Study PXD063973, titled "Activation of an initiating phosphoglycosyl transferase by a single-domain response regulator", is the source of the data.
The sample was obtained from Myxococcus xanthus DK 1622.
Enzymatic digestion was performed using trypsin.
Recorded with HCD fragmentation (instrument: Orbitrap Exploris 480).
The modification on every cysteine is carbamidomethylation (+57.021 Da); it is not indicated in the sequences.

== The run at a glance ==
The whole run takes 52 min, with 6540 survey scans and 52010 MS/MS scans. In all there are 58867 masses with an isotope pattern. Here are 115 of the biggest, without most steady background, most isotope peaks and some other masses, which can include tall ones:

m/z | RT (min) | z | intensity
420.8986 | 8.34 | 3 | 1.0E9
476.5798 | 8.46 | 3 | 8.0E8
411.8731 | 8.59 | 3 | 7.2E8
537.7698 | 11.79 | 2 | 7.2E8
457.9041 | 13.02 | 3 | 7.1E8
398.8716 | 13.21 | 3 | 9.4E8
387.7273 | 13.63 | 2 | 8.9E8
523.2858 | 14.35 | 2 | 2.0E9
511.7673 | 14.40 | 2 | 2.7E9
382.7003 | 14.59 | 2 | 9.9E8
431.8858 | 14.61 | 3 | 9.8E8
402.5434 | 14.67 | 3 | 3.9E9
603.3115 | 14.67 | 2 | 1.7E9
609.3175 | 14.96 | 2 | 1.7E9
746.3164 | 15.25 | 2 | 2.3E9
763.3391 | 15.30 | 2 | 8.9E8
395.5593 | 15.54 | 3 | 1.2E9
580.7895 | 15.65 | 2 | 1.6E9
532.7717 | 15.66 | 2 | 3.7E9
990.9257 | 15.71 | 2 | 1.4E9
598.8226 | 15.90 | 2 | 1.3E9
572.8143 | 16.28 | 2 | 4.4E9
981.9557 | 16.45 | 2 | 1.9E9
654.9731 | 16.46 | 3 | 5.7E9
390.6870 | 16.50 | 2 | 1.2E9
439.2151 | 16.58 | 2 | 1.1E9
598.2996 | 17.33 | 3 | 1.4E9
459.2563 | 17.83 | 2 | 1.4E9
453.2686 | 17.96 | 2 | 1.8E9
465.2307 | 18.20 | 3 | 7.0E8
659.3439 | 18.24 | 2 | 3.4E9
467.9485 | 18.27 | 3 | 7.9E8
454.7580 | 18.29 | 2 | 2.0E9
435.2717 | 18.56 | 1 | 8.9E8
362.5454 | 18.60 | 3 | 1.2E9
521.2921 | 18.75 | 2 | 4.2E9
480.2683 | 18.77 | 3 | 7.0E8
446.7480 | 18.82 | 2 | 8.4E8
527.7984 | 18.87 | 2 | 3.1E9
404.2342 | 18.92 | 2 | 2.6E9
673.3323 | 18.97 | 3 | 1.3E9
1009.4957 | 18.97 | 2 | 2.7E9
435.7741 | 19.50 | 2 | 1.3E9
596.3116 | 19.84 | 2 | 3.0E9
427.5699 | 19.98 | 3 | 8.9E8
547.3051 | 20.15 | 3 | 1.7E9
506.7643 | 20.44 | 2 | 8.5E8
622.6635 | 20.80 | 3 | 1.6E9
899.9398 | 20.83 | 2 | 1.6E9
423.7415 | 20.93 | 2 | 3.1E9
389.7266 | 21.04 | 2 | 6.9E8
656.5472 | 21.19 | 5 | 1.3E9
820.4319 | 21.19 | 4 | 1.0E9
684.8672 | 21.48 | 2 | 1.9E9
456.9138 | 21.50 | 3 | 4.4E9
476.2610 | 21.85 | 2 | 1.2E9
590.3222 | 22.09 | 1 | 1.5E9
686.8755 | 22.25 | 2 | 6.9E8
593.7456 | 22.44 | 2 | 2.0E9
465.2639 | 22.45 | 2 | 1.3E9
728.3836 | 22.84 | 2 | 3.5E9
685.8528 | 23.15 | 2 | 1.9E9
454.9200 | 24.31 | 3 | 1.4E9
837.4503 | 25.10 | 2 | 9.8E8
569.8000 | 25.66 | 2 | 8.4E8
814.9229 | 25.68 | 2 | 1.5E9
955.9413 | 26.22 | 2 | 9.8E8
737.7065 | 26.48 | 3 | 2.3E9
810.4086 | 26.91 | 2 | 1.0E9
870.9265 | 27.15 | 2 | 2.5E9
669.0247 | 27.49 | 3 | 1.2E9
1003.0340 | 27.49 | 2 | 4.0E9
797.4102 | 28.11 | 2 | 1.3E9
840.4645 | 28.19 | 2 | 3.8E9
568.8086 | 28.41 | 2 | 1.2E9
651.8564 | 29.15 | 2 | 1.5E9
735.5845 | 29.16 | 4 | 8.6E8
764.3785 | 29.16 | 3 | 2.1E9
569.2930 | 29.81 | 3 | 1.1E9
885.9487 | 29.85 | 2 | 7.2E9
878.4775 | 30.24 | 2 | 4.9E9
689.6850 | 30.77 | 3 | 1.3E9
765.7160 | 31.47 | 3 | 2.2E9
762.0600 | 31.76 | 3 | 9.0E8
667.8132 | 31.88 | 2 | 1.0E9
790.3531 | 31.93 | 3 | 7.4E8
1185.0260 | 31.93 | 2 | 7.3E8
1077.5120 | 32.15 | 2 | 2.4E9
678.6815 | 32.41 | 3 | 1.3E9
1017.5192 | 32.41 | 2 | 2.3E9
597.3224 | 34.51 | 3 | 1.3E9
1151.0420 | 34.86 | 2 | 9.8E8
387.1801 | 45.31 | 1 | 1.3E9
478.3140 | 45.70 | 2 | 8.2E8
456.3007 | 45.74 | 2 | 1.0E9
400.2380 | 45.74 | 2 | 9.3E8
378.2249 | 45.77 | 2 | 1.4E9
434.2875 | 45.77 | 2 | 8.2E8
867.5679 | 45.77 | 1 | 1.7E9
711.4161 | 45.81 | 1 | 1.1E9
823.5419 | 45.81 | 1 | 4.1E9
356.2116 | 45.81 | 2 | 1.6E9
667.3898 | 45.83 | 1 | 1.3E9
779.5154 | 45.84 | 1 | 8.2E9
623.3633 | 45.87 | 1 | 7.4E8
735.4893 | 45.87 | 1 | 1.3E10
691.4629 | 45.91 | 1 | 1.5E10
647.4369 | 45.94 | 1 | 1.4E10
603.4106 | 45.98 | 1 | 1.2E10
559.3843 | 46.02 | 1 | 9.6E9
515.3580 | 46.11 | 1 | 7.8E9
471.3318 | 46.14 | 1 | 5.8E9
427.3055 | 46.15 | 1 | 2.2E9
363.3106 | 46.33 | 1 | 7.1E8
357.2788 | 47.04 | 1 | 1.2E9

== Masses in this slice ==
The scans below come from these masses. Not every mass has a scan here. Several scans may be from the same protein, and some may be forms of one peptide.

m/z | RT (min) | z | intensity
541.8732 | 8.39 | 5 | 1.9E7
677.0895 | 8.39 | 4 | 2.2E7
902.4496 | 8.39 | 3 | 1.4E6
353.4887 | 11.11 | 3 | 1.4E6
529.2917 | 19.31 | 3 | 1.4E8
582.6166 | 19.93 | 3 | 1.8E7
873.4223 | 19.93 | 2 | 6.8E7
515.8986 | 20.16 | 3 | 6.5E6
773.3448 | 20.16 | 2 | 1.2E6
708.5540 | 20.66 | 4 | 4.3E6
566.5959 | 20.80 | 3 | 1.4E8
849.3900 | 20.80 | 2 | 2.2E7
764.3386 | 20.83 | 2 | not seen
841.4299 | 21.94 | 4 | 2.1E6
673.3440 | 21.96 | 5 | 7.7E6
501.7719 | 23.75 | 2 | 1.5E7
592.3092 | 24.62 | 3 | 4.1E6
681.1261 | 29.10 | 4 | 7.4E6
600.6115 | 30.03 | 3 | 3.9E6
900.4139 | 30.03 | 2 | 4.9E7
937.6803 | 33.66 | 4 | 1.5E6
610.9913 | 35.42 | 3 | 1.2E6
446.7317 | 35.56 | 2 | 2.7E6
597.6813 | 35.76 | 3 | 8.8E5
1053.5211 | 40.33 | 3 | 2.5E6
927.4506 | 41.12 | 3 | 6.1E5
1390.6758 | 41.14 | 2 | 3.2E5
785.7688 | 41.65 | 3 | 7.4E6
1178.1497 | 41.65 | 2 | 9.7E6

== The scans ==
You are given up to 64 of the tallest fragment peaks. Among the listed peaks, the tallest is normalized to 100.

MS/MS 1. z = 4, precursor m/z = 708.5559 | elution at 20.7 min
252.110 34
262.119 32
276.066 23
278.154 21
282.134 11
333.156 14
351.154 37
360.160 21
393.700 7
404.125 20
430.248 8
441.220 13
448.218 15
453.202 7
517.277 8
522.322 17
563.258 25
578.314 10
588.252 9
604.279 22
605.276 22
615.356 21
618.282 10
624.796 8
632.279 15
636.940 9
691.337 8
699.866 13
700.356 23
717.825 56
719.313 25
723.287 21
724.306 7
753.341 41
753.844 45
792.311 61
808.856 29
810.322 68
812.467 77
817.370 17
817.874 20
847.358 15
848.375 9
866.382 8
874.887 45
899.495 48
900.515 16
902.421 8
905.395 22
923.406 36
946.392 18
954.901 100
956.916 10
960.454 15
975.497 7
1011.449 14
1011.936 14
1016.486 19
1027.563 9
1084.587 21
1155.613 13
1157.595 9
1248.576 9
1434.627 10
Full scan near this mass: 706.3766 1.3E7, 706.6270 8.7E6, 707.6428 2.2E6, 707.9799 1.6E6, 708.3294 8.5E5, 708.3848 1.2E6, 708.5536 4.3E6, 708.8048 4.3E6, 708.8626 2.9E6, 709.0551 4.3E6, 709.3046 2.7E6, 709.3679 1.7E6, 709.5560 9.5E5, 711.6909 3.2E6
Match: NHPVDCSICDQAGECKLQDYYMK
Estimated confidence: firm
Assignments: 954.901 [y_15++], 810.322 [b_7], 792.311 [b_14++], 717.825 [y_11++], 874.887 [y_14++], 753.844 [y_12++ M+1], 753.341 [y_12++], 351.154 [y_5-H2O++], 923.406 [b_8], 252.110 [b_2], 808.856 [y_13-NH3++], 563.258 [b_5], 719.313 [y_5], 276.066 [internal DC], 905.395 [b_8-H2O], 604.279 [y_4], 723.287 [b_6], 278.154 [y_2], 360.160 [y_5++], 817.874 [y_13++ M+1], 404.125 [internal CDQ], 946.392 [y_15-NH3++], 817.370 [y_13++], 847.358 [y_6], 960.454 [y_7], 1011.449 [y_16++], 441.220 [y_3], 282.134 [b_5++], 1434.627 [y_11], 636.940 [y_15+++], 1248.576 [y_9], 624.796 [y_9++], 866.382 [y_14-NH3++], 453.202 [b_8-H2O++]

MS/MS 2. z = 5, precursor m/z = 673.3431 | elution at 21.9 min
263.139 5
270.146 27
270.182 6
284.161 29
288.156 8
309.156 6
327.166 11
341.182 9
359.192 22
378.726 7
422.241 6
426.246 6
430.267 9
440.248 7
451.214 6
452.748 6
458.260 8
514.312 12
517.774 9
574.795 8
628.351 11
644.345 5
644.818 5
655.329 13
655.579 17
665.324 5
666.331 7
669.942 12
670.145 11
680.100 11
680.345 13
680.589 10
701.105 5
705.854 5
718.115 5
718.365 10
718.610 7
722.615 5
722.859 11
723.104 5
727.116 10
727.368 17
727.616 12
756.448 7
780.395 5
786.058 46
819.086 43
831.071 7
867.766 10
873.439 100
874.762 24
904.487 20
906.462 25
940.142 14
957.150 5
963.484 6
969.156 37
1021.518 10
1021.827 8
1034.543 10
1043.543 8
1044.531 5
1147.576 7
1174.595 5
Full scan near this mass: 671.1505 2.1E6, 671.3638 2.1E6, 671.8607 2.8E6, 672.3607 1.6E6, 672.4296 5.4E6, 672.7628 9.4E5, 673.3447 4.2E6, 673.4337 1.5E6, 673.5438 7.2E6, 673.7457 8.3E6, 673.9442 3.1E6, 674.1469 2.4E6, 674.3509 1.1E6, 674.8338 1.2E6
Match: STLGVSTVYVGGRPSGSADHFLMTADKNPNRK
Estimated confidence: good
Assignments: 873.439 [y_24+++], 786.058 [y_22+++], 819.086 [y_23+++], 969.156 [y_27+++], 284.161 [b_3-H2O], 270.146 [internal VST-H2O], 906.462 [y_25+++], 359.192 [b_4], 940.142 [y_26+++], 669.942 [p-NH3^5], 514.312 [y_4], 628.351 [y_5], 670.145 [p-NH3^5 M+1], 430.267 [a_5], 341.182 [b_4-H2O], 1043.543 [y_9], 458.260 [b_5], 288.156 [internal VST], 756.448 [y_6], 440.248 [b_5-H2O], 378.726 [y_6++], 270.182 [internal LGV], 1174.595 [y_10], 644.345 [y_11++], 263.139 [internal VY]

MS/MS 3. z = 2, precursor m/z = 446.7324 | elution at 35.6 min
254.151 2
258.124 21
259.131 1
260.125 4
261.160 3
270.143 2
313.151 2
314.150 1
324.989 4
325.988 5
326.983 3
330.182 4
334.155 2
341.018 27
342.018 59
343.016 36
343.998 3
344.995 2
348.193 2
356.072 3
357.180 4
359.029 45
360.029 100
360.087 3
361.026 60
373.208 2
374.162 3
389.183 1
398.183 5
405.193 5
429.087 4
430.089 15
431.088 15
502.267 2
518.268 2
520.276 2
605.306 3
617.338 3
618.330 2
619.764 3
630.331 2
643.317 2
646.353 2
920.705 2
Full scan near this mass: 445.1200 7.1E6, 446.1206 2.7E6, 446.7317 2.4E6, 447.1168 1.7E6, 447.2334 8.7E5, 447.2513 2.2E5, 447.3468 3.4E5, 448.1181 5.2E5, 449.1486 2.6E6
Match: AWFLSATP
Estimated confidence: tentative
Assignments: 258.124 [b_2], 405.193 [b_3], 357.180 [y_4-H2O], 617.338 [y_6-H2O], 605.306 [b_5], 270.143 [y_3-H2O], 518.268 [b_4]

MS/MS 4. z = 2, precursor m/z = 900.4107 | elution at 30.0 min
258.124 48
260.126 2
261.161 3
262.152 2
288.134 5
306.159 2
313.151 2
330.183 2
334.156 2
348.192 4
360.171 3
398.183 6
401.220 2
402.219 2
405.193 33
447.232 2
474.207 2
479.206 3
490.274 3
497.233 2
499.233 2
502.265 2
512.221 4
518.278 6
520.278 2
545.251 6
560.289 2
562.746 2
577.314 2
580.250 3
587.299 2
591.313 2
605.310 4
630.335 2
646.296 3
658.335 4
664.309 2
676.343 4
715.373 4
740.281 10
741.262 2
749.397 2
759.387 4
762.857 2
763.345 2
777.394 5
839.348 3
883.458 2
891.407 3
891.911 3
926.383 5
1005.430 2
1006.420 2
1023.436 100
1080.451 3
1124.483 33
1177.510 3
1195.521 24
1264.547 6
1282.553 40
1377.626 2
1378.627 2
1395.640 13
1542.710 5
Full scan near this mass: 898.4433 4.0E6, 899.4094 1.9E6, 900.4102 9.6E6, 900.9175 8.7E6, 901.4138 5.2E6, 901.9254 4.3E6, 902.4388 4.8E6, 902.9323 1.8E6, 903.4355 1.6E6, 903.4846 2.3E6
Match: AWFLSATPSVCTGCSR
Estimated confidence: firm
Assignments: 1023.436 [y_9], 258.124 [b_2], 1282.553 [y_12], 1124.483 [y_10], 405.193 [b_3], 1195.521 [y_11], 1395.640 [y_13], 740.281 [y_6], 1264.547 [y_12-H2O], 518.278 [b_4], 777.394 [b_7], 1542.710 [y_14], 926.383 [y_8], 658.335 [b_6-H2O], 759.387 [b_7-H2O], 605.310 [b_5], 348.192 [internal FLS], 676.343 [b_6], 512.221 [y_9++], 891.911 [p-NH3++], 1177.510 [y_11-H2O], 261.161 [internal FL], 580.250 [y_5], 839.348 [y_7], 891.407 [p-H2O++], 479.206 [y_4], 334.156 [internal WF], 762.857 [y_14-H2O++], 577.314 [a_5], 587.299 [b_5-H2O], 330.183 [internal FLS-H2O], 306.159 [internal WF-CO], 1378.627 [y_13-H2O M+1], 749.397 [a_7], 1377.626 [y_13-H2O], 763.345 [y_14-NH3++], 260.126 [internal SAT], 562.746 [y_10++], 262.152 [y_2], 1005.430 [y_9-H2O]

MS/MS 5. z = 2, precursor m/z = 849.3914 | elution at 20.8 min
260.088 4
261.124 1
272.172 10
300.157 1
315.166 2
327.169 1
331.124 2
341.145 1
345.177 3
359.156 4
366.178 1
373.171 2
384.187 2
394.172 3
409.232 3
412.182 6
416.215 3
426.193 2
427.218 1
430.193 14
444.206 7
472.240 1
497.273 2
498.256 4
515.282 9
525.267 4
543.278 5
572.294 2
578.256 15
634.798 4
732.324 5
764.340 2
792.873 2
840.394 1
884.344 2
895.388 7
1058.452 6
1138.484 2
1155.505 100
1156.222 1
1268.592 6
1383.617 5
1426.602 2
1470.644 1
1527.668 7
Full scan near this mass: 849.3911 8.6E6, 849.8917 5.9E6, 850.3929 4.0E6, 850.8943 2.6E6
Match: AVGSDIPYYCYHPR
Estimated confidence: firm
Assignments: 1155.505 [y_8], 578.256 [y_8++], 430.193 [b_5], 272.172 [y_2], 515.282 [a_6], 1527.668 [y_12], 895.388 [y_6], 1058.452 [y_7], 1268.592 [y_9], 412.182 [b_5-H2O], 543.278 [b_6], 732.324 [y_5], 1383.617 [y_10], 260.088 [internal GSD], 525.267 [b_6-H2O], 359.156 [internal VGSD], 634.798 [y_9++], 409.232 [y_3], 764.340 [y_12++], 1138.484 [y_8-NH3], 373.171 [internal GSDI], 572.294 [y_4], 1426.602 [b_12], 884.344 [internal PYYCYH], 315.166 [b_4], 261.124 [internal PY], 1470.644 [y_11]

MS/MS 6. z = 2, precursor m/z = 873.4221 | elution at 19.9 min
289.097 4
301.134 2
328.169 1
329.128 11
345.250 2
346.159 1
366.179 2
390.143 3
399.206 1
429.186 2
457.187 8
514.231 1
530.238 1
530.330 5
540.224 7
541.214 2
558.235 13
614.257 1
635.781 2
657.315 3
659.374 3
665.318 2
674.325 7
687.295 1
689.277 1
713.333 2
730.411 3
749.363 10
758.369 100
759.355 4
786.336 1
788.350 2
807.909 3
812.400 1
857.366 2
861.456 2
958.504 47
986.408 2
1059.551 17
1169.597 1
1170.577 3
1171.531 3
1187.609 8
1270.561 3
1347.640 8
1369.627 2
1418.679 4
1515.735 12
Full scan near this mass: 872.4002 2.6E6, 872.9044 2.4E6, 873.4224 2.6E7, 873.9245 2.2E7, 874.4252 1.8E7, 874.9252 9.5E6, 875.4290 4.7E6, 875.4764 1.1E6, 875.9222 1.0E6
Match: MVPACQTPMAEGQVVK
Estimated confidence: firm
Assignments: 758.369 [y_14++], 958.504 [y_9], 1059.551 [y_10], 558.235 [internal PACQT], 1515.735 [y_14], 329.128 [internal PAC], 749.363 [y_14-H2O++], 457.187 [internal PACQ], 1187.609 [y_11], 1347.640 [y_12], 674.325 [y_12++], 530.330 [y_5], 1418.679 [y_13], 289.097 [internal CQ], 730.411 [y_7], 390.143 [internal CQT], 659.374 [y_6], 807.909 [y_15++], 1170.577 [y_11-NH3], 665.318 [y_12-H2O++], 345.250 [y_3], 788.350 [b_7], 861.456 [y_8], 1169.597 [y_11-H2O], 614.257 [internal PMAEGQ], 687.295 [b_6], 328.169 [b_3], 399.206 [b_4]

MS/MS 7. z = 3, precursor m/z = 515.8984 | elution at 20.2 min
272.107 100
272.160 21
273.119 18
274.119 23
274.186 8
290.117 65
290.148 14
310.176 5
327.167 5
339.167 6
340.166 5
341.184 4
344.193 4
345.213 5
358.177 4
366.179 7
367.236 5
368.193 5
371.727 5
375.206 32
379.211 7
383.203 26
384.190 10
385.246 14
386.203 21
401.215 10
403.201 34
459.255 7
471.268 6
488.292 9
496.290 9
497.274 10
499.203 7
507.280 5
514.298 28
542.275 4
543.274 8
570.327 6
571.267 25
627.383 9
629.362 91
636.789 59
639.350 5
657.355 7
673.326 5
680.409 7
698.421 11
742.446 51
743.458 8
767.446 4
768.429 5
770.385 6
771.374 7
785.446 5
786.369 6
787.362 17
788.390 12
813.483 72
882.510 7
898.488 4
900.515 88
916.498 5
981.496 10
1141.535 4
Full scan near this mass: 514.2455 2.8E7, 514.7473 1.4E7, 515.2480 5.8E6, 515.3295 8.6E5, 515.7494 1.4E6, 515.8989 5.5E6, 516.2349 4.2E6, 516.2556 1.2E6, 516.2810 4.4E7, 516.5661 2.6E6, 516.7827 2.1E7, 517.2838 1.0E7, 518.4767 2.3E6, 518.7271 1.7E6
Match: SWMCDEGRLTYK
Estimated confidence: good
Assignments: 636.789 [y_10++], 571.267 [y_9++], 274.119 [b_2], 981.496 [y_8], 680.409 [y_5], 507.280 [y_4-NH3], 310.176 [y_2], 1141.535 [y_9]

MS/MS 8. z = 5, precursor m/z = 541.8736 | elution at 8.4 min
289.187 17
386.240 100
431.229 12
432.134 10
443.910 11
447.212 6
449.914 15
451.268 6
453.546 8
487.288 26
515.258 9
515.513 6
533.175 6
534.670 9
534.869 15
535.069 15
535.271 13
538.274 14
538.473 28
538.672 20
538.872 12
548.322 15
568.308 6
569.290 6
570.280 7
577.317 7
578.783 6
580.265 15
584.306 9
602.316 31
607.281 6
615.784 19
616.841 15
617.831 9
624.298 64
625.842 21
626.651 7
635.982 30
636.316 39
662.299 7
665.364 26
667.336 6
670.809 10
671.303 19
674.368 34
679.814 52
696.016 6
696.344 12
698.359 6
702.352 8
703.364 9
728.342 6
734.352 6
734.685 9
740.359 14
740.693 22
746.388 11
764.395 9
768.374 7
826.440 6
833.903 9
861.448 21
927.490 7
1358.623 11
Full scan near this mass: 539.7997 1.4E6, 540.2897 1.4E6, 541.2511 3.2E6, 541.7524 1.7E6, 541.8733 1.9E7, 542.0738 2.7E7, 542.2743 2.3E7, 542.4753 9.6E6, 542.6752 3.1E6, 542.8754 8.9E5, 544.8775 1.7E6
Match: SDNDTKKPTGDAQPPPKGAPTDTPAAK
Estimated confidence: firm
Assignments: 386.240 [y_4], 679.814 [b_13++], 636.316 [b_19+++ M+1], 674.368 [y_14++], 602.316 [y_6], 635.982 [b_19+++], 538.473 [p-NH3^5], 665.364 [y_14-H2O++], 487.288 [y_5], 740.693 [b_22+++ M+1], 625.842 [y_13++], 538.672 [p-NH3^5 M+1], 615.784 [b_12++], 671.303 [b_13-NH3++], 289.187 [y_3], 449.914 [y_14+++], 616.841 [y_13-H2O++], 548.322 [internal PPPKGA], 580.265 [b_11++], 740.359 [b_22+++], 538.274 [p-H2O^5], 538.872 [p-NH3^5 M+2], 1358.623 [b_13], 432.134 [b_4], 670.809 [b_13-H2O++], 703.364 [y_7], 584.306 [y_6-H2O], 453.546 [b_13+++], 577.317 [y_12++], 728.342 [b_14++], 451.268 [internal PPKGA], 568.308 [y_12-H2O++]

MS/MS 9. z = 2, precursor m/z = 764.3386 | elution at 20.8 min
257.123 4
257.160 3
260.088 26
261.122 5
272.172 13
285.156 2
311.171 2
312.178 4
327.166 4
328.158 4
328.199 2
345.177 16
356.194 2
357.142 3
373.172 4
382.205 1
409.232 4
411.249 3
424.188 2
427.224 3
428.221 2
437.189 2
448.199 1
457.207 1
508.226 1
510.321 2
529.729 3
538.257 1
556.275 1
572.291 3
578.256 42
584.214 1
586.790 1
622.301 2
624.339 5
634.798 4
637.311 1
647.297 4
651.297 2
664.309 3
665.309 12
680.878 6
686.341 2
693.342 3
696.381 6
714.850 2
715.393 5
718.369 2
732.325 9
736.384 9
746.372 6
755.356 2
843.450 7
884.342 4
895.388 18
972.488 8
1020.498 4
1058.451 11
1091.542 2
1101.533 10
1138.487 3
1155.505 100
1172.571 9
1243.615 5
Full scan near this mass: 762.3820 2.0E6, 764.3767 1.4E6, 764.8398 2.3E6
Relative to scan 5, the neutral mass is about 170.11 Da lighter. Recurring here: scan 5's y_3, y_4, y_5, y_6, y_7, y_8, y_8++ and y_9++. Shifted by that mass: that scan's b_5 to 260.088 (b_3 here), b_6 to 373.172 (b_4 here).
Match: GSDIPYYCYHPR
Estimated confidence: firm
Assignments: 1155.505 [y_8], 578.256 [y_8++], 260.088 [b_3], 895.388 [y_6], 345.177 [a_4], 272.172 [y_2], 1058.451 [y_7], 732.325 [y_5], 261.122 [internal PY], 409.232 [y_3], 634.798 [y_9++], 884.342 [internal PYYCYH], 373.172 [b_4], 1138.487 [y_8-NH3], 572.291 [y_4], 529.729 [y_7++], 424.188 [internal PYY], 584.214 [internal PYYC], 448.199 [y_6++]

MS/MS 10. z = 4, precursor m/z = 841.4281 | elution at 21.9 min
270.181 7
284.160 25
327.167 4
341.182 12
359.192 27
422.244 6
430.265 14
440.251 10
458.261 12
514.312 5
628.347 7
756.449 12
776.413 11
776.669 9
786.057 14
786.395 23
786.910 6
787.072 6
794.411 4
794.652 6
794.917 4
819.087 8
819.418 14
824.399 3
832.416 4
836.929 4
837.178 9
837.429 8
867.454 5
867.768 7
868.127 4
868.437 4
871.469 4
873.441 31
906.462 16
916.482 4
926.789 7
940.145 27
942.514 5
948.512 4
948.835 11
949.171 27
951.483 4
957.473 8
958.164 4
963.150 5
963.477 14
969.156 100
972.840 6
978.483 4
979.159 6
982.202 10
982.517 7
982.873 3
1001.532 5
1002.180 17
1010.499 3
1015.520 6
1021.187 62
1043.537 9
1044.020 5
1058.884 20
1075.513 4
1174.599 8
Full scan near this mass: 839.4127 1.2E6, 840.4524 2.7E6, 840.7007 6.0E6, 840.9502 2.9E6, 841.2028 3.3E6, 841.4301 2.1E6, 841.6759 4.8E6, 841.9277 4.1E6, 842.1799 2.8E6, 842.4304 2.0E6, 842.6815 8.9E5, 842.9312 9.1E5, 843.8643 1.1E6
The same neutral mass as scan 2, at another charge and at about the same time. The peaks in common include that scan's y_6, y_10, y_22+++, y_23+++, y_24+++, y_25+++, y_26+++ and y_27+++.
Match: STLGVSTVYVGGRPSGSADHFLMTADKNPNRK
Estimated confidence: fair
Next best: STLGVSTVYVGGRPSGAADHFLM[+15.9949]TADKNPNRK, speculative
Assignments for the leading candidate: 969.156 [y_27+++], 1021.187 [y_29+++], 873.441 [y_24+++], 359.192 [b_4], 940.145 [y_26+++], 284.160 [b_3-H2O], 786.395 [y_13++], 1058.884 [y_30+++], 1002.180 [y_28+++], 906.462 [y_25+++], 786.057 [y_22+++], 819.418 [y_23+++ M+1], 430.265 [a_5], 341.182 [b_4-H2O], 458.261 [b_5], 756.449 [y_6], 440.251 [b_5-H2O], 837.178 [p-NH3++++], 819.087 [y_23+++], 837.429 [p-NH3++++ M+1], 1174.599 [y_10], 628.347 [y_5], 270.181 [internal LGV], 514.312 [y_4], 942.514 [y_8], 794.917 [b_17-NH3++], 836.929 [p-H2O++++], 794.411 [b_17-H2O++], 871.469 [y_7], 951.483 [y_17++]

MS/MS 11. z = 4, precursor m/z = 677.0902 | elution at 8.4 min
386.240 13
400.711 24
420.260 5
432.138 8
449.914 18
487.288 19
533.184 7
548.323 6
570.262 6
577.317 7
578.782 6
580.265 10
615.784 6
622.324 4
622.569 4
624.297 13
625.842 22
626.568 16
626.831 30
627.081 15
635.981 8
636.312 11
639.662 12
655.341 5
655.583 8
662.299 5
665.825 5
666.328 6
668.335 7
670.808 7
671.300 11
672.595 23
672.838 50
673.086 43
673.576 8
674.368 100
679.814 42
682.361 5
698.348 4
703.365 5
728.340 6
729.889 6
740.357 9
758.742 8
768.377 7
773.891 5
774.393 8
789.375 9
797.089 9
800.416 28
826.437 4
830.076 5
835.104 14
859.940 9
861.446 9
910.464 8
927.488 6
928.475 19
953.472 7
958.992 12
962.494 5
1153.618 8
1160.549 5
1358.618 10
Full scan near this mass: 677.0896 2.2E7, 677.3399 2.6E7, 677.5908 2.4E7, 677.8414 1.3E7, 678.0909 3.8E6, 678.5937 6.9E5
The same neutral mass as scan 8, at another charge and at about the same time. Recurring here: scan 8's b_22+++, y_4, y_5, y_7, y_12++, y_13++, y_14++ and y_14+++.
Match: SDNDTKKPTGDAQPPPKGAPTDTPAAK
Estimated confidence: firm
Assignments: 674.368 [y_14++], 672.838 [p-NH3++++], 673.086 [p-NH3++++ M+1], 679.814 [b_13++], 800.416 [y_8], 400.711 [y_8++], 625.842 [y_13++], 487.288 [y_5], 928.475 [y_10], 449.914 [y_14+++], 835.104 [y_25+++], 386.240 [y_4], 958.992 [y_20++], 639.662 [y_20+++], 671.300 [b_13-NH3++], 636.312 [b_19+++ M+1], 1358.618 [b_13], 580.265 [b_11++], 740.357 [b_22+++], 859.940 [y_18++], 797.089 [y_24+++], 789.375 [b_7], 635.981 [b_19+++], 432.138 [b_4], 758.742 [y_23+++], 1153.618 [y_12], 910.464 [y_19++], 670.808 [b_13-H2O++], 953.472 [b_19++], 577.317 [y_12++], 668.335 [b_20+++], 533.184 [b_5], 548.323 [internal PPPKGA], 729.889 [y_15-NH3++], 615.784 [b_12++], 728.340 [b_14++], 420.260 [internal PPPK], 682.361 [y_21+++], 703.365 [y_7], 830.076 [b_25+++], 1160.549 [b_23++]

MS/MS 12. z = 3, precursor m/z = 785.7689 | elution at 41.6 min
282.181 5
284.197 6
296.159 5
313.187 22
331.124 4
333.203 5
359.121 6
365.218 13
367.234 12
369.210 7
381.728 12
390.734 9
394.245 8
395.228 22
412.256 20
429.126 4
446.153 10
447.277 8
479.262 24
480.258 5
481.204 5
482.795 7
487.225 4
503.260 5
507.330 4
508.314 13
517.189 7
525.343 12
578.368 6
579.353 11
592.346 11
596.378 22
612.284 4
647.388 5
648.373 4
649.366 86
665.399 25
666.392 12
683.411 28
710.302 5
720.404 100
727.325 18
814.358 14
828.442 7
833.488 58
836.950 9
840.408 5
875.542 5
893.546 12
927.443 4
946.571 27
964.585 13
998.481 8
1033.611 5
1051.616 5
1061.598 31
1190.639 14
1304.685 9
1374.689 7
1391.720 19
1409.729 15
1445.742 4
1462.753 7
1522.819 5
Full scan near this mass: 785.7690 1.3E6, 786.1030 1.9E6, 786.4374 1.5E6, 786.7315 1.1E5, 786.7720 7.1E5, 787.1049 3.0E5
Match: QLAVLASPLASNEDLLAGLNFAK
Estimated confidence: firm
Assignments: 720.404 [y_7], 649.366 [y_6], 833.488 [y_8], 1061.598 [y_10], 683.411 [b_7], 946.571 [y_9], 665.399 [b_7-H2O], 479.262 [y_4], 313.187 [b_3], 596.378 [b_6], 395.228 [b_4-NH3], 412.256 [b_4], 1391.720 [y_13], 1409.729 [b_14], 1190.639 [y_11], 365.218 [y_3], 964.585 [b_10], 508.314 [b_5-NH3], 525.343 [b_5], 893.546 [b_9], 579.353 [b_6-NH3], 592.346 [y_5], 446.153 [internal SNED], 1304.685 [y_12], 836.950 [y_16++], 394.245 [b_4-H2O], 1462.753 [y_14], 1374.689 [y_13-NH3], 828.442 [y_16-NH3++], 284.197 [internal LAV], 578.368 [b_6-H2O], 359.121 [internal NED], 282.181 [internal PLA], 1051.616 [b_11], 296.159 [b_3-NH3], 1033.611 [b_11-H2O], 1522.819 [b_15], 875.542 [b_9-H2O], 331.124 [internal SNE], 507.330 [b_5-H2O]

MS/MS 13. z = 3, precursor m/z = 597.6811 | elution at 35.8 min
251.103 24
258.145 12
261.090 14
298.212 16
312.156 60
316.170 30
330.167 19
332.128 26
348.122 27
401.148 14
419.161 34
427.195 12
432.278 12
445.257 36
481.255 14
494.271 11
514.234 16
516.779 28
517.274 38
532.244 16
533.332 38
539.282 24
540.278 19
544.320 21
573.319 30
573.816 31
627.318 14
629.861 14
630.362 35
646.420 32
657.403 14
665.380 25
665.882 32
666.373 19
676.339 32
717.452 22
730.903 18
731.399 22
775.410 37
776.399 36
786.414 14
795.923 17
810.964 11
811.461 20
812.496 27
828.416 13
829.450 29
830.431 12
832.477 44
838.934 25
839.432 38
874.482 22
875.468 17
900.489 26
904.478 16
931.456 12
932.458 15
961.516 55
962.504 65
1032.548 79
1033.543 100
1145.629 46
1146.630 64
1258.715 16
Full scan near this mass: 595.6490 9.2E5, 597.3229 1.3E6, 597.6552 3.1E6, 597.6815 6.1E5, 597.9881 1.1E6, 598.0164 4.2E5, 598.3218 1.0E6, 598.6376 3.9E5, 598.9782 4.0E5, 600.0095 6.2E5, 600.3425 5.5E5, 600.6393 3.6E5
Match: GLGLKLETFDALTTALK
Estimated confidence: firm
Assignments: 962.504 [y_9-NH3], 1146.630 [b_11 M+1], 1145.629 [b_11], 832.477 [y_8], 533.332 [y_5], 646.420 [y_6], 573.816 [b_11++ M+1], 573.319 [b_11++], 812.496 [b_8], 717.452 [y_7], 731.399 [b_14++ M+1], 811.461 [y_15++ M+1], 730.903 [b_14++], 1258.715 [b_12], 629.861 [b_12++], 432.278 [y_4], 810.964 [y_15++]
Apparently also in the isolation window: LSEMALLASVVHTYQK [z=3] - 330.167 [b_3], 532.244 [b_5], 539.282 [y_4], 775.410 [y_6], 829.450 [b_8], 874.482 [y_7], 961.516 [y_8], 1032.548 [y_9]

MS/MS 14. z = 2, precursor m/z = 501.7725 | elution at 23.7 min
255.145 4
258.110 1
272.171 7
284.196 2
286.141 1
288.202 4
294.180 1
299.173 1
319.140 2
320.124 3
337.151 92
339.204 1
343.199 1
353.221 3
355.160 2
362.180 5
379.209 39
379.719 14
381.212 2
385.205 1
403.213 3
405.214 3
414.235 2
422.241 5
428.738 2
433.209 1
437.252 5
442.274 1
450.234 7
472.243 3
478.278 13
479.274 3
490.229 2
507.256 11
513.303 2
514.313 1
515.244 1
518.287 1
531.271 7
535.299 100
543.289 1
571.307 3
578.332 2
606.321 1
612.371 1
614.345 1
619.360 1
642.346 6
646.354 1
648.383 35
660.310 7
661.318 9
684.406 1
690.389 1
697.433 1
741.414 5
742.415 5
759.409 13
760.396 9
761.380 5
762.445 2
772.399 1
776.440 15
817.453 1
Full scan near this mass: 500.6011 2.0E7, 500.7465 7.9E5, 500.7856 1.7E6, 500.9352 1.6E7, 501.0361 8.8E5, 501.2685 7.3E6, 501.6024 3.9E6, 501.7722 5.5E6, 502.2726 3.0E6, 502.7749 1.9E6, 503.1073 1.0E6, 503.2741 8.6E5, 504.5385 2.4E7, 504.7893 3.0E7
Match: EPQLGVFGR
Estimated confidence: firm
Assignments: 535.299 [y_5], 337.151 [b_3-H2O], 379.209 [y_3], 648.383 [y_6], 776.440 [y_7], 478.278 [y_4], 759.409 [y_7-NH3], 507.256 [b_5-H2O], 450.234 [b_4-H2O], 437.252 [y_8++], 362.180 [y_3-NH3], 428.738 [y_8-NH3++], 355.160 [b_3], 339.204 [internal PQL], 299.173 [internal QLG], 606.321 [b_6-H2O]

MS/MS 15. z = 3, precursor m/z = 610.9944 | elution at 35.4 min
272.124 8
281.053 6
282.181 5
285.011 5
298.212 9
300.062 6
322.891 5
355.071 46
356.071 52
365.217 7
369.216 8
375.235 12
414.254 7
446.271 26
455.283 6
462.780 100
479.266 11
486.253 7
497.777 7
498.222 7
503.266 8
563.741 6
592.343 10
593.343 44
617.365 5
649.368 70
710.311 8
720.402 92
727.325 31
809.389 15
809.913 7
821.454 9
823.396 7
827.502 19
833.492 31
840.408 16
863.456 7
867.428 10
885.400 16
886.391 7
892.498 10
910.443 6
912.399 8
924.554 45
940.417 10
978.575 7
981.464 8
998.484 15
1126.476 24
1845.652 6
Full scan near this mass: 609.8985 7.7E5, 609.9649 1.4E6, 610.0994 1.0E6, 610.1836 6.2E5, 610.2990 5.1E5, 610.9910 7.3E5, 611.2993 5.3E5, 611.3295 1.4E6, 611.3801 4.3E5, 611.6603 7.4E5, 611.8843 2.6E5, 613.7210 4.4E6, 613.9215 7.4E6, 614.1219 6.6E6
Against scan 12, the neutral mass is about 524.32 Da lighter. Shared peaks include scan 12's y_3, y_4, y_5, y_6, y_7 and y_8. Moved by the same mass: scan 12's b_9 to 369.216 (b_4 here), b_14 to 885.400 (b_9 here), b_15 to 998.484 (b_10 here).
Match: ASPLASNEDLLAGLNFAK
Estimated confidence: good
Assignments: 720.402 [y_7], 649.368 [y_6], 833.492 [y_8], 885.400 [b_9], 998.484 [b_10], 479.266 [y_4], 592.343 [y_5], 298.212 [internal LLA], 369.216 [b_4], 981.464 [b_10-NH3], 365.217 [y_3], 282.181 [internal PLA]

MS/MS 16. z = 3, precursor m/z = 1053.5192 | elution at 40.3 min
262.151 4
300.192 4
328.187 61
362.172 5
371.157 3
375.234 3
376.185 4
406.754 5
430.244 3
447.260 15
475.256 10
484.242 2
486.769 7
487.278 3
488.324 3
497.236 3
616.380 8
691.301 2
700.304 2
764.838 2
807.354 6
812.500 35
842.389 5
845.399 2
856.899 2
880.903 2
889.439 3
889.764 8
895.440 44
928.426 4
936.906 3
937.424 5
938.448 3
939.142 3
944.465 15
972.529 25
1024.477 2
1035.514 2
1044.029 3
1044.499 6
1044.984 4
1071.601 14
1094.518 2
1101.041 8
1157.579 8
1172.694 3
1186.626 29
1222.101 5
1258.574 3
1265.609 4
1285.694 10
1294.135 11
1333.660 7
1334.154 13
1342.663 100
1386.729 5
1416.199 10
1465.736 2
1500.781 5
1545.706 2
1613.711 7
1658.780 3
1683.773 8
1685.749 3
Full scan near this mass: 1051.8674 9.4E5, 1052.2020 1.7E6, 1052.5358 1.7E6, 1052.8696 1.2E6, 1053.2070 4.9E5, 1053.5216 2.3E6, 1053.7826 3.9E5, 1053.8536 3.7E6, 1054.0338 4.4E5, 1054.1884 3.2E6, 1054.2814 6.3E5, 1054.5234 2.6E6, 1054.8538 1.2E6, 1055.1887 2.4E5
Match: unknown

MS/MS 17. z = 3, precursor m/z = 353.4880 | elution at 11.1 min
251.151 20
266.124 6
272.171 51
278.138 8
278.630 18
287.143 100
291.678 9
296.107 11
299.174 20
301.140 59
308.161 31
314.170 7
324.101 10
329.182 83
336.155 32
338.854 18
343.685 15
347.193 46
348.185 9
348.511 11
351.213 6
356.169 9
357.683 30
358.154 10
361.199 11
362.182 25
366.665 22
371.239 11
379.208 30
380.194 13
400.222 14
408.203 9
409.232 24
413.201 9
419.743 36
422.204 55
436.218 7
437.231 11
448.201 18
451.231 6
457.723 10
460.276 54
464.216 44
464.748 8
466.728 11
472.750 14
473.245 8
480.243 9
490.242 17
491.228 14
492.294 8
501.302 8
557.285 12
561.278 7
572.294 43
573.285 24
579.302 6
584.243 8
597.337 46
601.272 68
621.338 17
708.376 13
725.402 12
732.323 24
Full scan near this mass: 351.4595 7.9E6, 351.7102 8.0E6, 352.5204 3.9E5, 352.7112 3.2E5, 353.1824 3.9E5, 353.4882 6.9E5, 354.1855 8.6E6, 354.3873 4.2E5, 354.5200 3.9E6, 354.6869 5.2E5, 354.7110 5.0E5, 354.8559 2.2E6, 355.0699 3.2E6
Against scan 9, this peptide measures about 469.22 Da lighter. Recurring here: that scan's y_2, y_3, y_4, y_5 and y_6++.
Match: YYCYHPR
Estimated confidence: good
Assignments: 272.171 [y_2], 572.294 [y_4], 409.232 [y_3], 732.323 [y_5], 366.665 [y_5++], 448.201 [y_6++], 358.154 [y_5-NH3++], 278.138 [y_4-NH3++]

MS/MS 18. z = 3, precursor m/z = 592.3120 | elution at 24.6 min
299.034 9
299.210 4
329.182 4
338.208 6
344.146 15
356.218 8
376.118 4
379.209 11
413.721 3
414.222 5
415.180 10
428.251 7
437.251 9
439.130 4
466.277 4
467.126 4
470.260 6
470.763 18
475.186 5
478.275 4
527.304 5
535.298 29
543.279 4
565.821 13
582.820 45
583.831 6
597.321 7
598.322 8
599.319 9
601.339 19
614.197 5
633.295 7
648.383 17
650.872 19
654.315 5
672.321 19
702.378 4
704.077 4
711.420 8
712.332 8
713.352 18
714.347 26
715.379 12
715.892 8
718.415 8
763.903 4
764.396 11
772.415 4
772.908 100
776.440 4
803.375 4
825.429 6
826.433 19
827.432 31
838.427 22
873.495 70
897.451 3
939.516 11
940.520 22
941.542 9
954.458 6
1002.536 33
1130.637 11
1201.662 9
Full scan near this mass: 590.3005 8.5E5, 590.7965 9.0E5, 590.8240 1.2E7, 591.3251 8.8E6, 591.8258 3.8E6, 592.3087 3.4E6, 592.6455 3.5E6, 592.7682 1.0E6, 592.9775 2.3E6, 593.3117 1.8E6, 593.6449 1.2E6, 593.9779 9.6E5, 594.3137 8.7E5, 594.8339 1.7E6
Compared with scan 14, this peptide measures about 772.38 Da heavier. Shared peaks include that scan's y_3, y_4, y_5, y_6, y_7 and y_8++.
Match: VMN[+0.9840]EVAKEPQLGVFGR
Estimated confidence: good
Assignments: 772.908 [y_14++], 873.495 [y_8], 1002.536 [y_9], 535.298 [y_5], 838.427 [y_15++], 601.339 [y_11++], 650.872 [y_12++], 648.383 [y_6], 344.146 [internal N[+0.9840]EV], 565.821 [y_10++], 379.209 [y_3], 1130.637 [y_10], 764.396 [y_14-NH3++], 415.180 [internal N[+0.9840]EVA], 1201.662 [y_11], 437.251 [y_8++], 428.251 [internal EVAK], 475.186 [b_4], 376.118 [internal MN[+0.9840]E], 776.440 [y_7], 329.182 [internal AKE], 763.903 [y_14-H2O++], 478.275 [y_4], 299.210 [internal VAK]

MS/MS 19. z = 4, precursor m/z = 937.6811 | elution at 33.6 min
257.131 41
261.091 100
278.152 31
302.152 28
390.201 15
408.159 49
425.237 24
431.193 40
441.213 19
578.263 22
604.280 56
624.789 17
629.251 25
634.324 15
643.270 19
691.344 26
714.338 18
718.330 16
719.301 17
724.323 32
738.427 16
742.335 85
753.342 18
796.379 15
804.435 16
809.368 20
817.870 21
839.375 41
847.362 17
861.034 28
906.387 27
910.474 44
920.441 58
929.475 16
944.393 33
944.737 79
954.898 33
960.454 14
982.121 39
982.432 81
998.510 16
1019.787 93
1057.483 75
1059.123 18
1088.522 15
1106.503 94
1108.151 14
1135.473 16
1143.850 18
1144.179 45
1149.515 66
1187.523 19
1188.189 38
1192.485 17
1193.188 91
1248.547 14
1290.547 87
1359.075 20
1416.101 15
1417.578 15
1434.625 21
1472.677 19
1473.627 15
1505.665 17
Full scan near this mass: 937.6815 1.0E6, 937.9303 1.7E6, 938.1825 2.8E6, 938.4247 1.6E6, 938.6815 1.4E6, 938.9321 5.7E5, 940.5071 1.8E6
Relative to scan 1, the neutral mass is about 916.50 Da heavier. Shared peaks include scan 1's y_4, y_5, y_6, y_7, y_9++, y_11, y_12++ and y_15++.
Match: AVMEFLLLNHPVDCSICDQAGECKLQDYYMK
Estimated confidence: firm
Assignments: 261.091 [internal ME], 1106.503 [y_27+++], 1019.787 [y_25+++], 1193.188 [y_29+++], 1290.547 [y_21++], 1057.483 [y_26+++], 1149.515 [y_28+++], 604.280 [y_4], 408.159 [internal MEF], 431.193 [b_4], 954.898 [y_15++], 944.393 [y_23+++], 278.152 [y_2], 302.152 [b_3], 906.387 [y_22+++], 691.344 [b_6], 578.263 [b_5], 1434.625 [y_11], 1359.075 [y_22++], 441.213 [y_3], 753.342 [y_12++], 1192.485 [y_19++], 624.789 [y_9++], 719.301 [y_5], 1505.665 [y_12], 847.362 [y_6], 804.435 [b_7], 1416.101 [y_23++], 390.201 [internal EFL], 960.454 [y_7]

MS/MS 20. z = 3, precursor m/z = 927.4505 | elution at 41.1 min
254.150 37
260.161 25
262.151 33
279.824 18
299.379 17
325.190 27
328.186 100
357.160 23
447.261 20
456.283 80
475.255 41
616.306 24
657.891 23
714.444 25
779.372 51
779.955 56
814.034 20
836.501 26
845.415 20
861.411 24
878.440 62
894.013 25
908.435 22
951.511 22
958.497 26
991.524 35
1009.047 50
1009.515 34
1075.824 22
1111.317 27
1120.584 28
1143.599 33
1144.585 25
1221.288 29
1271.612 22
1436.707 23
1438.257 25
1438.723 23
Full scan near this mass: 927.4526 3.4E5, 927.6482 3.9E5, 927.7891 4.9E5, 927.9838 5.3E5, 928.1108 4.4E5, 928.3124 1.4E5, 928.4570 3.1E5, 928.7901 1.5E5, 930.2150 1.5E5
Match: IDVFPGSELNSNYSLNTVDVCPVGAL
Estimated confidence: good
Assignments: 328.186 [b_3], 456.283 [y_5], 475.255 [b_4], 254.150 [internal PVG], 325.190 [internal PVGA], 958.497 [b_9], 1144.585 [y_11], 260.161 [y_3], 616.306 [y_6], 357.160 [internal VCP], 447.261 [a_4], 845.415 [b_8]

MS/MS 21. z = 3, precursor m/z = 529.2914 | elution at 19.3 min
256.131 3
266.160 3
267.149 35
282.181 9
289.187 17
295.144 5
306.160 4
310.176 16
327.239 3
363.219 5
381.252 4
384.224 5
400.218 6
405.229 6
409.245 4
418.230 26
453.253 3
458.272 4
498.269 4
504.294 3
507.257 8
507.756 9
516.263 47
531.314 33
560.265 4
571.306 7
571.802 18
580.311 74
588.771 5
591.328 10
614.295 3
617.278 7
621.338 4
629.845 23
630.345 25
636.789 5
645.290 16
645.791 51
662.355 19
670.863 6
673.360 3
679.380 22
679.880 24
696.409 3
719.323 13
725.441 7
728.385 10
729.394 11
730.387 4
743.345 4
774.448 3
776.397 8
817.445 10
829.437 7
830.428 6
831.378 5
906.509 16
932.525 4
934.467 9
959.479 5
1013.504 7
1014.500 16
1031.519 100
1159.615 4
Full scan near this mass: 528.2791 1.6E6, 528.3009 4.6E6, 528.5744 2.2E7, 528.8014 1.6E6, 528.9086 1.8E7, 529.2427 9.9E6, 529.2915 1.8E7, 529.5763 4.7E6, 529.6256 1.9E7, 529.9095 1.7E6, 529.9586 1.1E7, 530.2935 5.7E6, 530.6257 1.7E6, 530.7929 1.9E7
Match: EVVVKPGTNMIEAAK
Estimated confidence: firm
Assignments: 1031.519 [y_10], 580.311 [y_11++], 516.263 [y_10++], 531.314 [y_5], 418.230 [y_4], 630.345 [y_12++ M+1], 679.880 [y_13++ M+1], 629.845 [y_12++], 679.380 [y_13++], 662.355 [y_6], 571.802 [y_11-NH3++], 289.187 [y_3], 310.176 [b_3-H2O], 906.509 [b_9-H2O], 1014.500 [y_10-NH3], 507.756 [y_10-NH3++], 934.467 [y_9], 507.257 [y_10-H2O++], 776.397 [y_7], 1013.504 [y_10-H2O], 571.306 [y_11-H2O++], 400.218 [y_4-H2O], 670.863 [y_13-NH3++], 384.224 [internal KPGT], 409.245 [b_4-H2O], 621.338 [y_12-NH3++], 1159.615 [y_11], 266.160 [y_5++], 327.239 [internal VVK], 614.295 [internal PGTNMI], 453.253 [y_13+++], 256.131 [internal PGT]
Apparently also in the isolation window: FFGGGCETHSVVMR [z=3] - 295.144 [b_2], 306.160 [y_2], 405.229 [y_3], 504.294 [y_4], 591.328 [y_5], 728.385 [y_6], 829.437 [y_7]

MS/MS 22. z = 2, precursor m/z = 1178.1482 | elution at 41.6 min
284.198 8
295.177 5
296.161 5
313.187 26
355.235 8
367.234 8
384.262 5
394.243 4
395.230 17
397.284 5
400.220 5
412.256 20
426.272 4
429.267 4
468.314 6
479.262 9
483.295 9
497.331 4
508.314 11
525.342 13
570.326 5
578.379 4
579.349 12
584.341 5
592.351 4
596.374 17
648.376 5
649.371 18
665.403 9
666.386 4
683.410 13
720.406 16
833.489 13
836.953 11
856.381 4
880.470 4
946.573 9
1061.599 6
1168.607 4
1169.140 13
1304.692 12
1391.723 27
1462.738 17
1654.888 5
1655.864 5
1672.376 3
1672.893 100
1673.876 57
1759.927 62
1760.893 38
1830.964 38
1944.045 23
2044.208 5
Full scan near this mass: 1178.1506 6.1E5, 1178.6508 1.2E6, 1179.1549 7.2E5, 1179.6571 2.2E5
The same neutral mass as scan 12, in a different charge state and at about the same time. The peaks in common include that scan's y_6, y_7, y_8, y_9, y_10, y_12, y_13 and y_16++.
Match: QLAVLASPLASNEDLLAGLNFAK
Estimated confidence: firm
Assignments: 1672.893 [y_16], 1759.927 [y_17], 1830.964 [y_18], 1391.723 [y_13], 313.187 [b_3], 1944.045 [y_19], 412.256 [b_4], 649.371 [y_6], 395.230 [b_4-NH3], 596.374 [b_6], 720.406 [y_7], 525.342 [b_5], 833.489 [y_8], 1169.140 [p-H2O++], 683.410 [b_7], 579.349 [b_6-NH3], 1304.692 [y_12], 508.314 [b_5-NH3], 836.953 [y_16++], 479.262 [y_4], 946.573 [y_9], 665.403 [b_7-H2O], 355.235 [internal AVLA], 284.198 [internal LAV], 1061.599 [y_10], 1654.888 [y_16-H2O], 397.284 [internal LAVL], 1655.864 [y_16-NH3], 384.262 [a_4], 296.161 [b_3-NH3], 295.177 [b_3-H2O], 880.470 [y_17++], 394.243 [b_4-H2O], 592.351 [y_5], 666.386 [b_7-NH3]

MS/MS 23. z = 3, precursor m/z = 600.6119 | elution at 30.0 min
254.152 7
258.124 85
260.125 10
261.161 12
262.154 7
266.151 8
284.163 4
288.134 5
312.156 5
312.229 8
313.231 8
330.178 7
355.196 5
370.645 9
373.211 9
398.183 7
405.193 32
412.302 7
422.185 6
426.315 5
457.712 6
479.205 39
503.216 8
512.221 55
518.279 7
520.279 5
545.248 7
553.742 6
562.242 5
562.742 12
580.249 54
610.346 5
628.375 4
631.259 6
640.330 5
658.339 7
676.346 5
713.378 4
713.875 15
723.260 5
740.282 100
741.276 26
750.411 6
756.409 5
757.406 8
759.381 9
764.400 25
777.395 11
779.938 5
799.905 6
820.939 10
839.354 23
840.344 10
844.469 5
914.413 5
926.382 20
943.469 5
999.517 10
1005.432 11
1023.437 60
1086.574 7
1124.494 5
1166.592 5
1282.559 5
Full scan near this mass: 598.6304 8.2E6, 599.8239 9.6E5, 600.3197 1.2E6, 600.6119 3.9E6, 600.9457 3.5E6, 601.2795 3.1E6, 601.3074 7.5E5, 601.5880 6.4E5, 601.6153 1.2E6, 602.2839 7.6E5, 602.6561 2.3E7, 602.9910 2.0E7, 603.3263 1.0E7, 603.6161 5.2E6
Same neutral mass as scan 4, in a different charge state and at about the same time. Shared peaks include scan 4's y_6, y_7, y_8, y_9, y_9++, y_10, y_10++ and y_12.
Match: AWFLSATPSVCTGCSR
Estimated confidence: firm
Assignments: 740.282 [y_6], 258.124 [b_2], 1023.437 [y_9], 512.221 [y_9++], 580.249 [y_5], 479.205 [y_4], 405.193 [b_3], 839.354 [y_7], 926.382 [y_8], 562.742 [y_10++], 261.161 [internal FL], 777.395 [b_7], 1005.432 [y_9-H2O], 260.125 [internal SAT], 370.645 [y_6++], 373.211 [internal LSAT], 759.381 [b_7-H2O], 503.216 [y_9-H2O++], 266.151 [internal PSV-H2O], 658.339 [b_6-H2O], 518.279 [b_4], 262.154 [y_2], 553.742 [y_10-H2O++], 422.185 [y_3], 1124.494 [y_10], 1282.559 [y_12], 723.260 [y_6-NH3], 562.242 [y_5-H2O], 676.346 [b_6], 943.469 [b_9-H2O], 284.163 [internal PSV]

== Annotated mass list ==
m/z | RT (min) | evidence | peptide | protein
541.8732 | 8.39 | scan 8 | SDNDTKKPTGDAQPPPKGAPTDTPAAK | 2Fe-2S iron-sulfur cluster binding domain-containing protein (A0A7Y4ILJ2)
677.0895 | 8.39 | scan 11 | SDNDTKKPTGDAQPPPKGAPTDTPAAK | 2Fe-2S iron-sulfur cluster binding domain-containing protein (A0A7Y4ILJ2)
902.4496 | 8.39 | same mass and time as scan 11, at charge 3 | SDNDTKKPTGDAQPPPKGAPTDTPAAK | 2Fe-2S iron-sulfur cluster binding domain-containing protein (A0A7Y4ILJ2)
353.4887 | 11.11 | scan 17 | YYCYHPR | 2Fe-2S iron-sulfur cluster binding domain-containing protein (A0A7Y4ILJ2)
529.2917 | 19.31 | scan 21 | EVVVKPGTNMIEAAK | 2Fe-2S iron-sulfur cluster binding domain-containing protein (A0A7Y4ILJ2)
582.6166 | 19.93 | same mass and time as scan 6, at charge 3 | MVPACQTPMAEGQVVK | 2Fe-2S iron-sulfur cluster binding domain-containing protein (A0A7Y4ILJ2)
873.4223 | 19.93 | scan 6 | MVPACQTPMAEGQVVK | 2Fe-2S iron-sulfur cluster binding domain-containing protein (A0A7Y4ILJ2)
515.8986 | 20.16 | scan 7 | SWMCDEGRLTYK | 2Fe-2S iron-sulfur cluster binding domain-containing protein (A0A7Y4ILJ2)
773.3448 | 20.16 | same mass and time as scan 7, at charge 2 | SWMCDEGRLTYK | 2Fe-2S iron-sulfur cluster binding domain-containing protein (A0A7Y4ILJ2)
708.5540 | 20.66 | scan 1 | NHPVDCSICDQAGECKLQDYYMK | 2Fe-2S iron-sulfur cluster binding domain-containing protein (A0A7Y4ILJ2)
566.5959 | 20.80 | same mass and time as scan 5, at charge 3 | AVGSDIPYYCYHPR | 2Fe-2S iron-sulfur cluster binding domain-containing protein (A0A7Y4ILJ2)
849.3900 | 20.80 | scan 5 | AVGSDIPYYCYHPR | 2Fe-2S iron-sulfur cluster binding domain-containing protein (A0A7Y4ILJ2)
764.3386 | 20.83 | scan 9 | GSDIPYYCYHPR | 2Fe-2S iron-sulfur cluster binding domain-containing protein (A0A7Y4ILJ2)
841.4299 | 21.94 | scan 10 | STLGVSTVYVGGRPSGSADHFLMTADKNPNRK (uncertain) | a variant or close relative of 2Fe-2S iron-sulfur cluster binding domain-containing protein (A0A7Y4ILJ2), if the peptide is right
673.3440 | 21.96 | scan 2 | STLGVSTVYVGGRPSGSADHFLMTADKNPNRK | a variant or close relative of 2Fe-2S iron-sulfur cluster binding domain-containing protein (A0A7Y4ILJ2)
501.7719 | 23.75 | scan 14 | EPQLGVFGR | 2Fe-2S iron-sulfur cluster binding domain-containing protein (A0A7Y4ILJ2)
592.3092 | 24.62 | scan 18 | VMN[+0.9840]EVAKEPQLGVFGR | 2Fe-2S iron-sulfur cluster binding domain-containing protein (A0A7Y4ILJ2)
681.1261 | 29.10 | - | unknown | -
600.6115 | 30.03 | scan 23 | AWFLSATPSVCTGCSR | 2Fe-2S iron-sulfur cluster binding domain-containing protein (A0A7Y4ILJ2)
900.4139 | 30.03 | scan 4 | AWFLSATPSVCTGCSR | 2Fe-2S iron-sulfur cluster binding domain-containing protein (A0A7Y4ILJ2)
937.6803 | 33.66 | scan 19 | AVMEFLLLNHPVDCSICDQAGECKLQDYYMK | 2Fe-2S iron-sulfur cluster binding domain-containing protein (A0A7Y4ILJ2)
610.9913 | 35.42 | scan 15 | ASPLASNEDLLAGLNFAK | 2Fe-2S iron-sulfur cluster binding domain-containing protein (A0A7Y4ILJ2)
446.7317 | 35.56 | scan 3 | AWFLSATP (uncertain) | 2Fe-2S iron-sulfur cluster binding domain-containing protein (A0A7Y4ILJ2), if the peptide is right
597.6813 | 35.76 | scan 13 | GLGLKLETFDALTTALK | 2Fe-2S iron-sulfur cluster binding domain-containing protein (A0A7Y4ILJ2)
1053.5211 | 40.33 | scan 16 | unknown | -
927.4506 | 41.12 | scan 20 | IDVFPGSELNSNYSLNTVDVCPVGAL | 2Fe-2S iron-sulfur cluster binding domain-containing protein (A0A7Y4ILJ2)
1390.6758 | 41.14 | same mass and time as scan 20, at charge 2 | IDVFPGSELNSNYSLNTVDVCPVGAL | 2Fe-2S iron-sulfur cluster binding domain-containing protein (A0A7Y4ILJ2)
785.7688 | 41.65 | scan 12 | QLAVLASPLASNEDLLAGLNFAK | 2Fe-2S iron-sulfur cluster binding domain-containing protein (A0A7Y4ILJ2)
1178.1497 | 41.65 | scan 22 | QLAVLASPLASNEDLLAGLNFAK | 2Fe-2S iron-sulfur cluster binding domain-containing protein (A0A7Y4ILJ2)

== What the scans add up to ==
- Scans 1, 2, 4, 5, 6, 7, 8, 9, 11, 12, 13, 14, 15, 17, 18, 19, 20, 21, 22 and 23: 17 peptides of 2Fe-2S iron-sulfur cluster binding domain-containing protein (HNV28_23970, A0A7Y4ILJ2) or of its close relatives. Scans 3 and 10 may belong here too.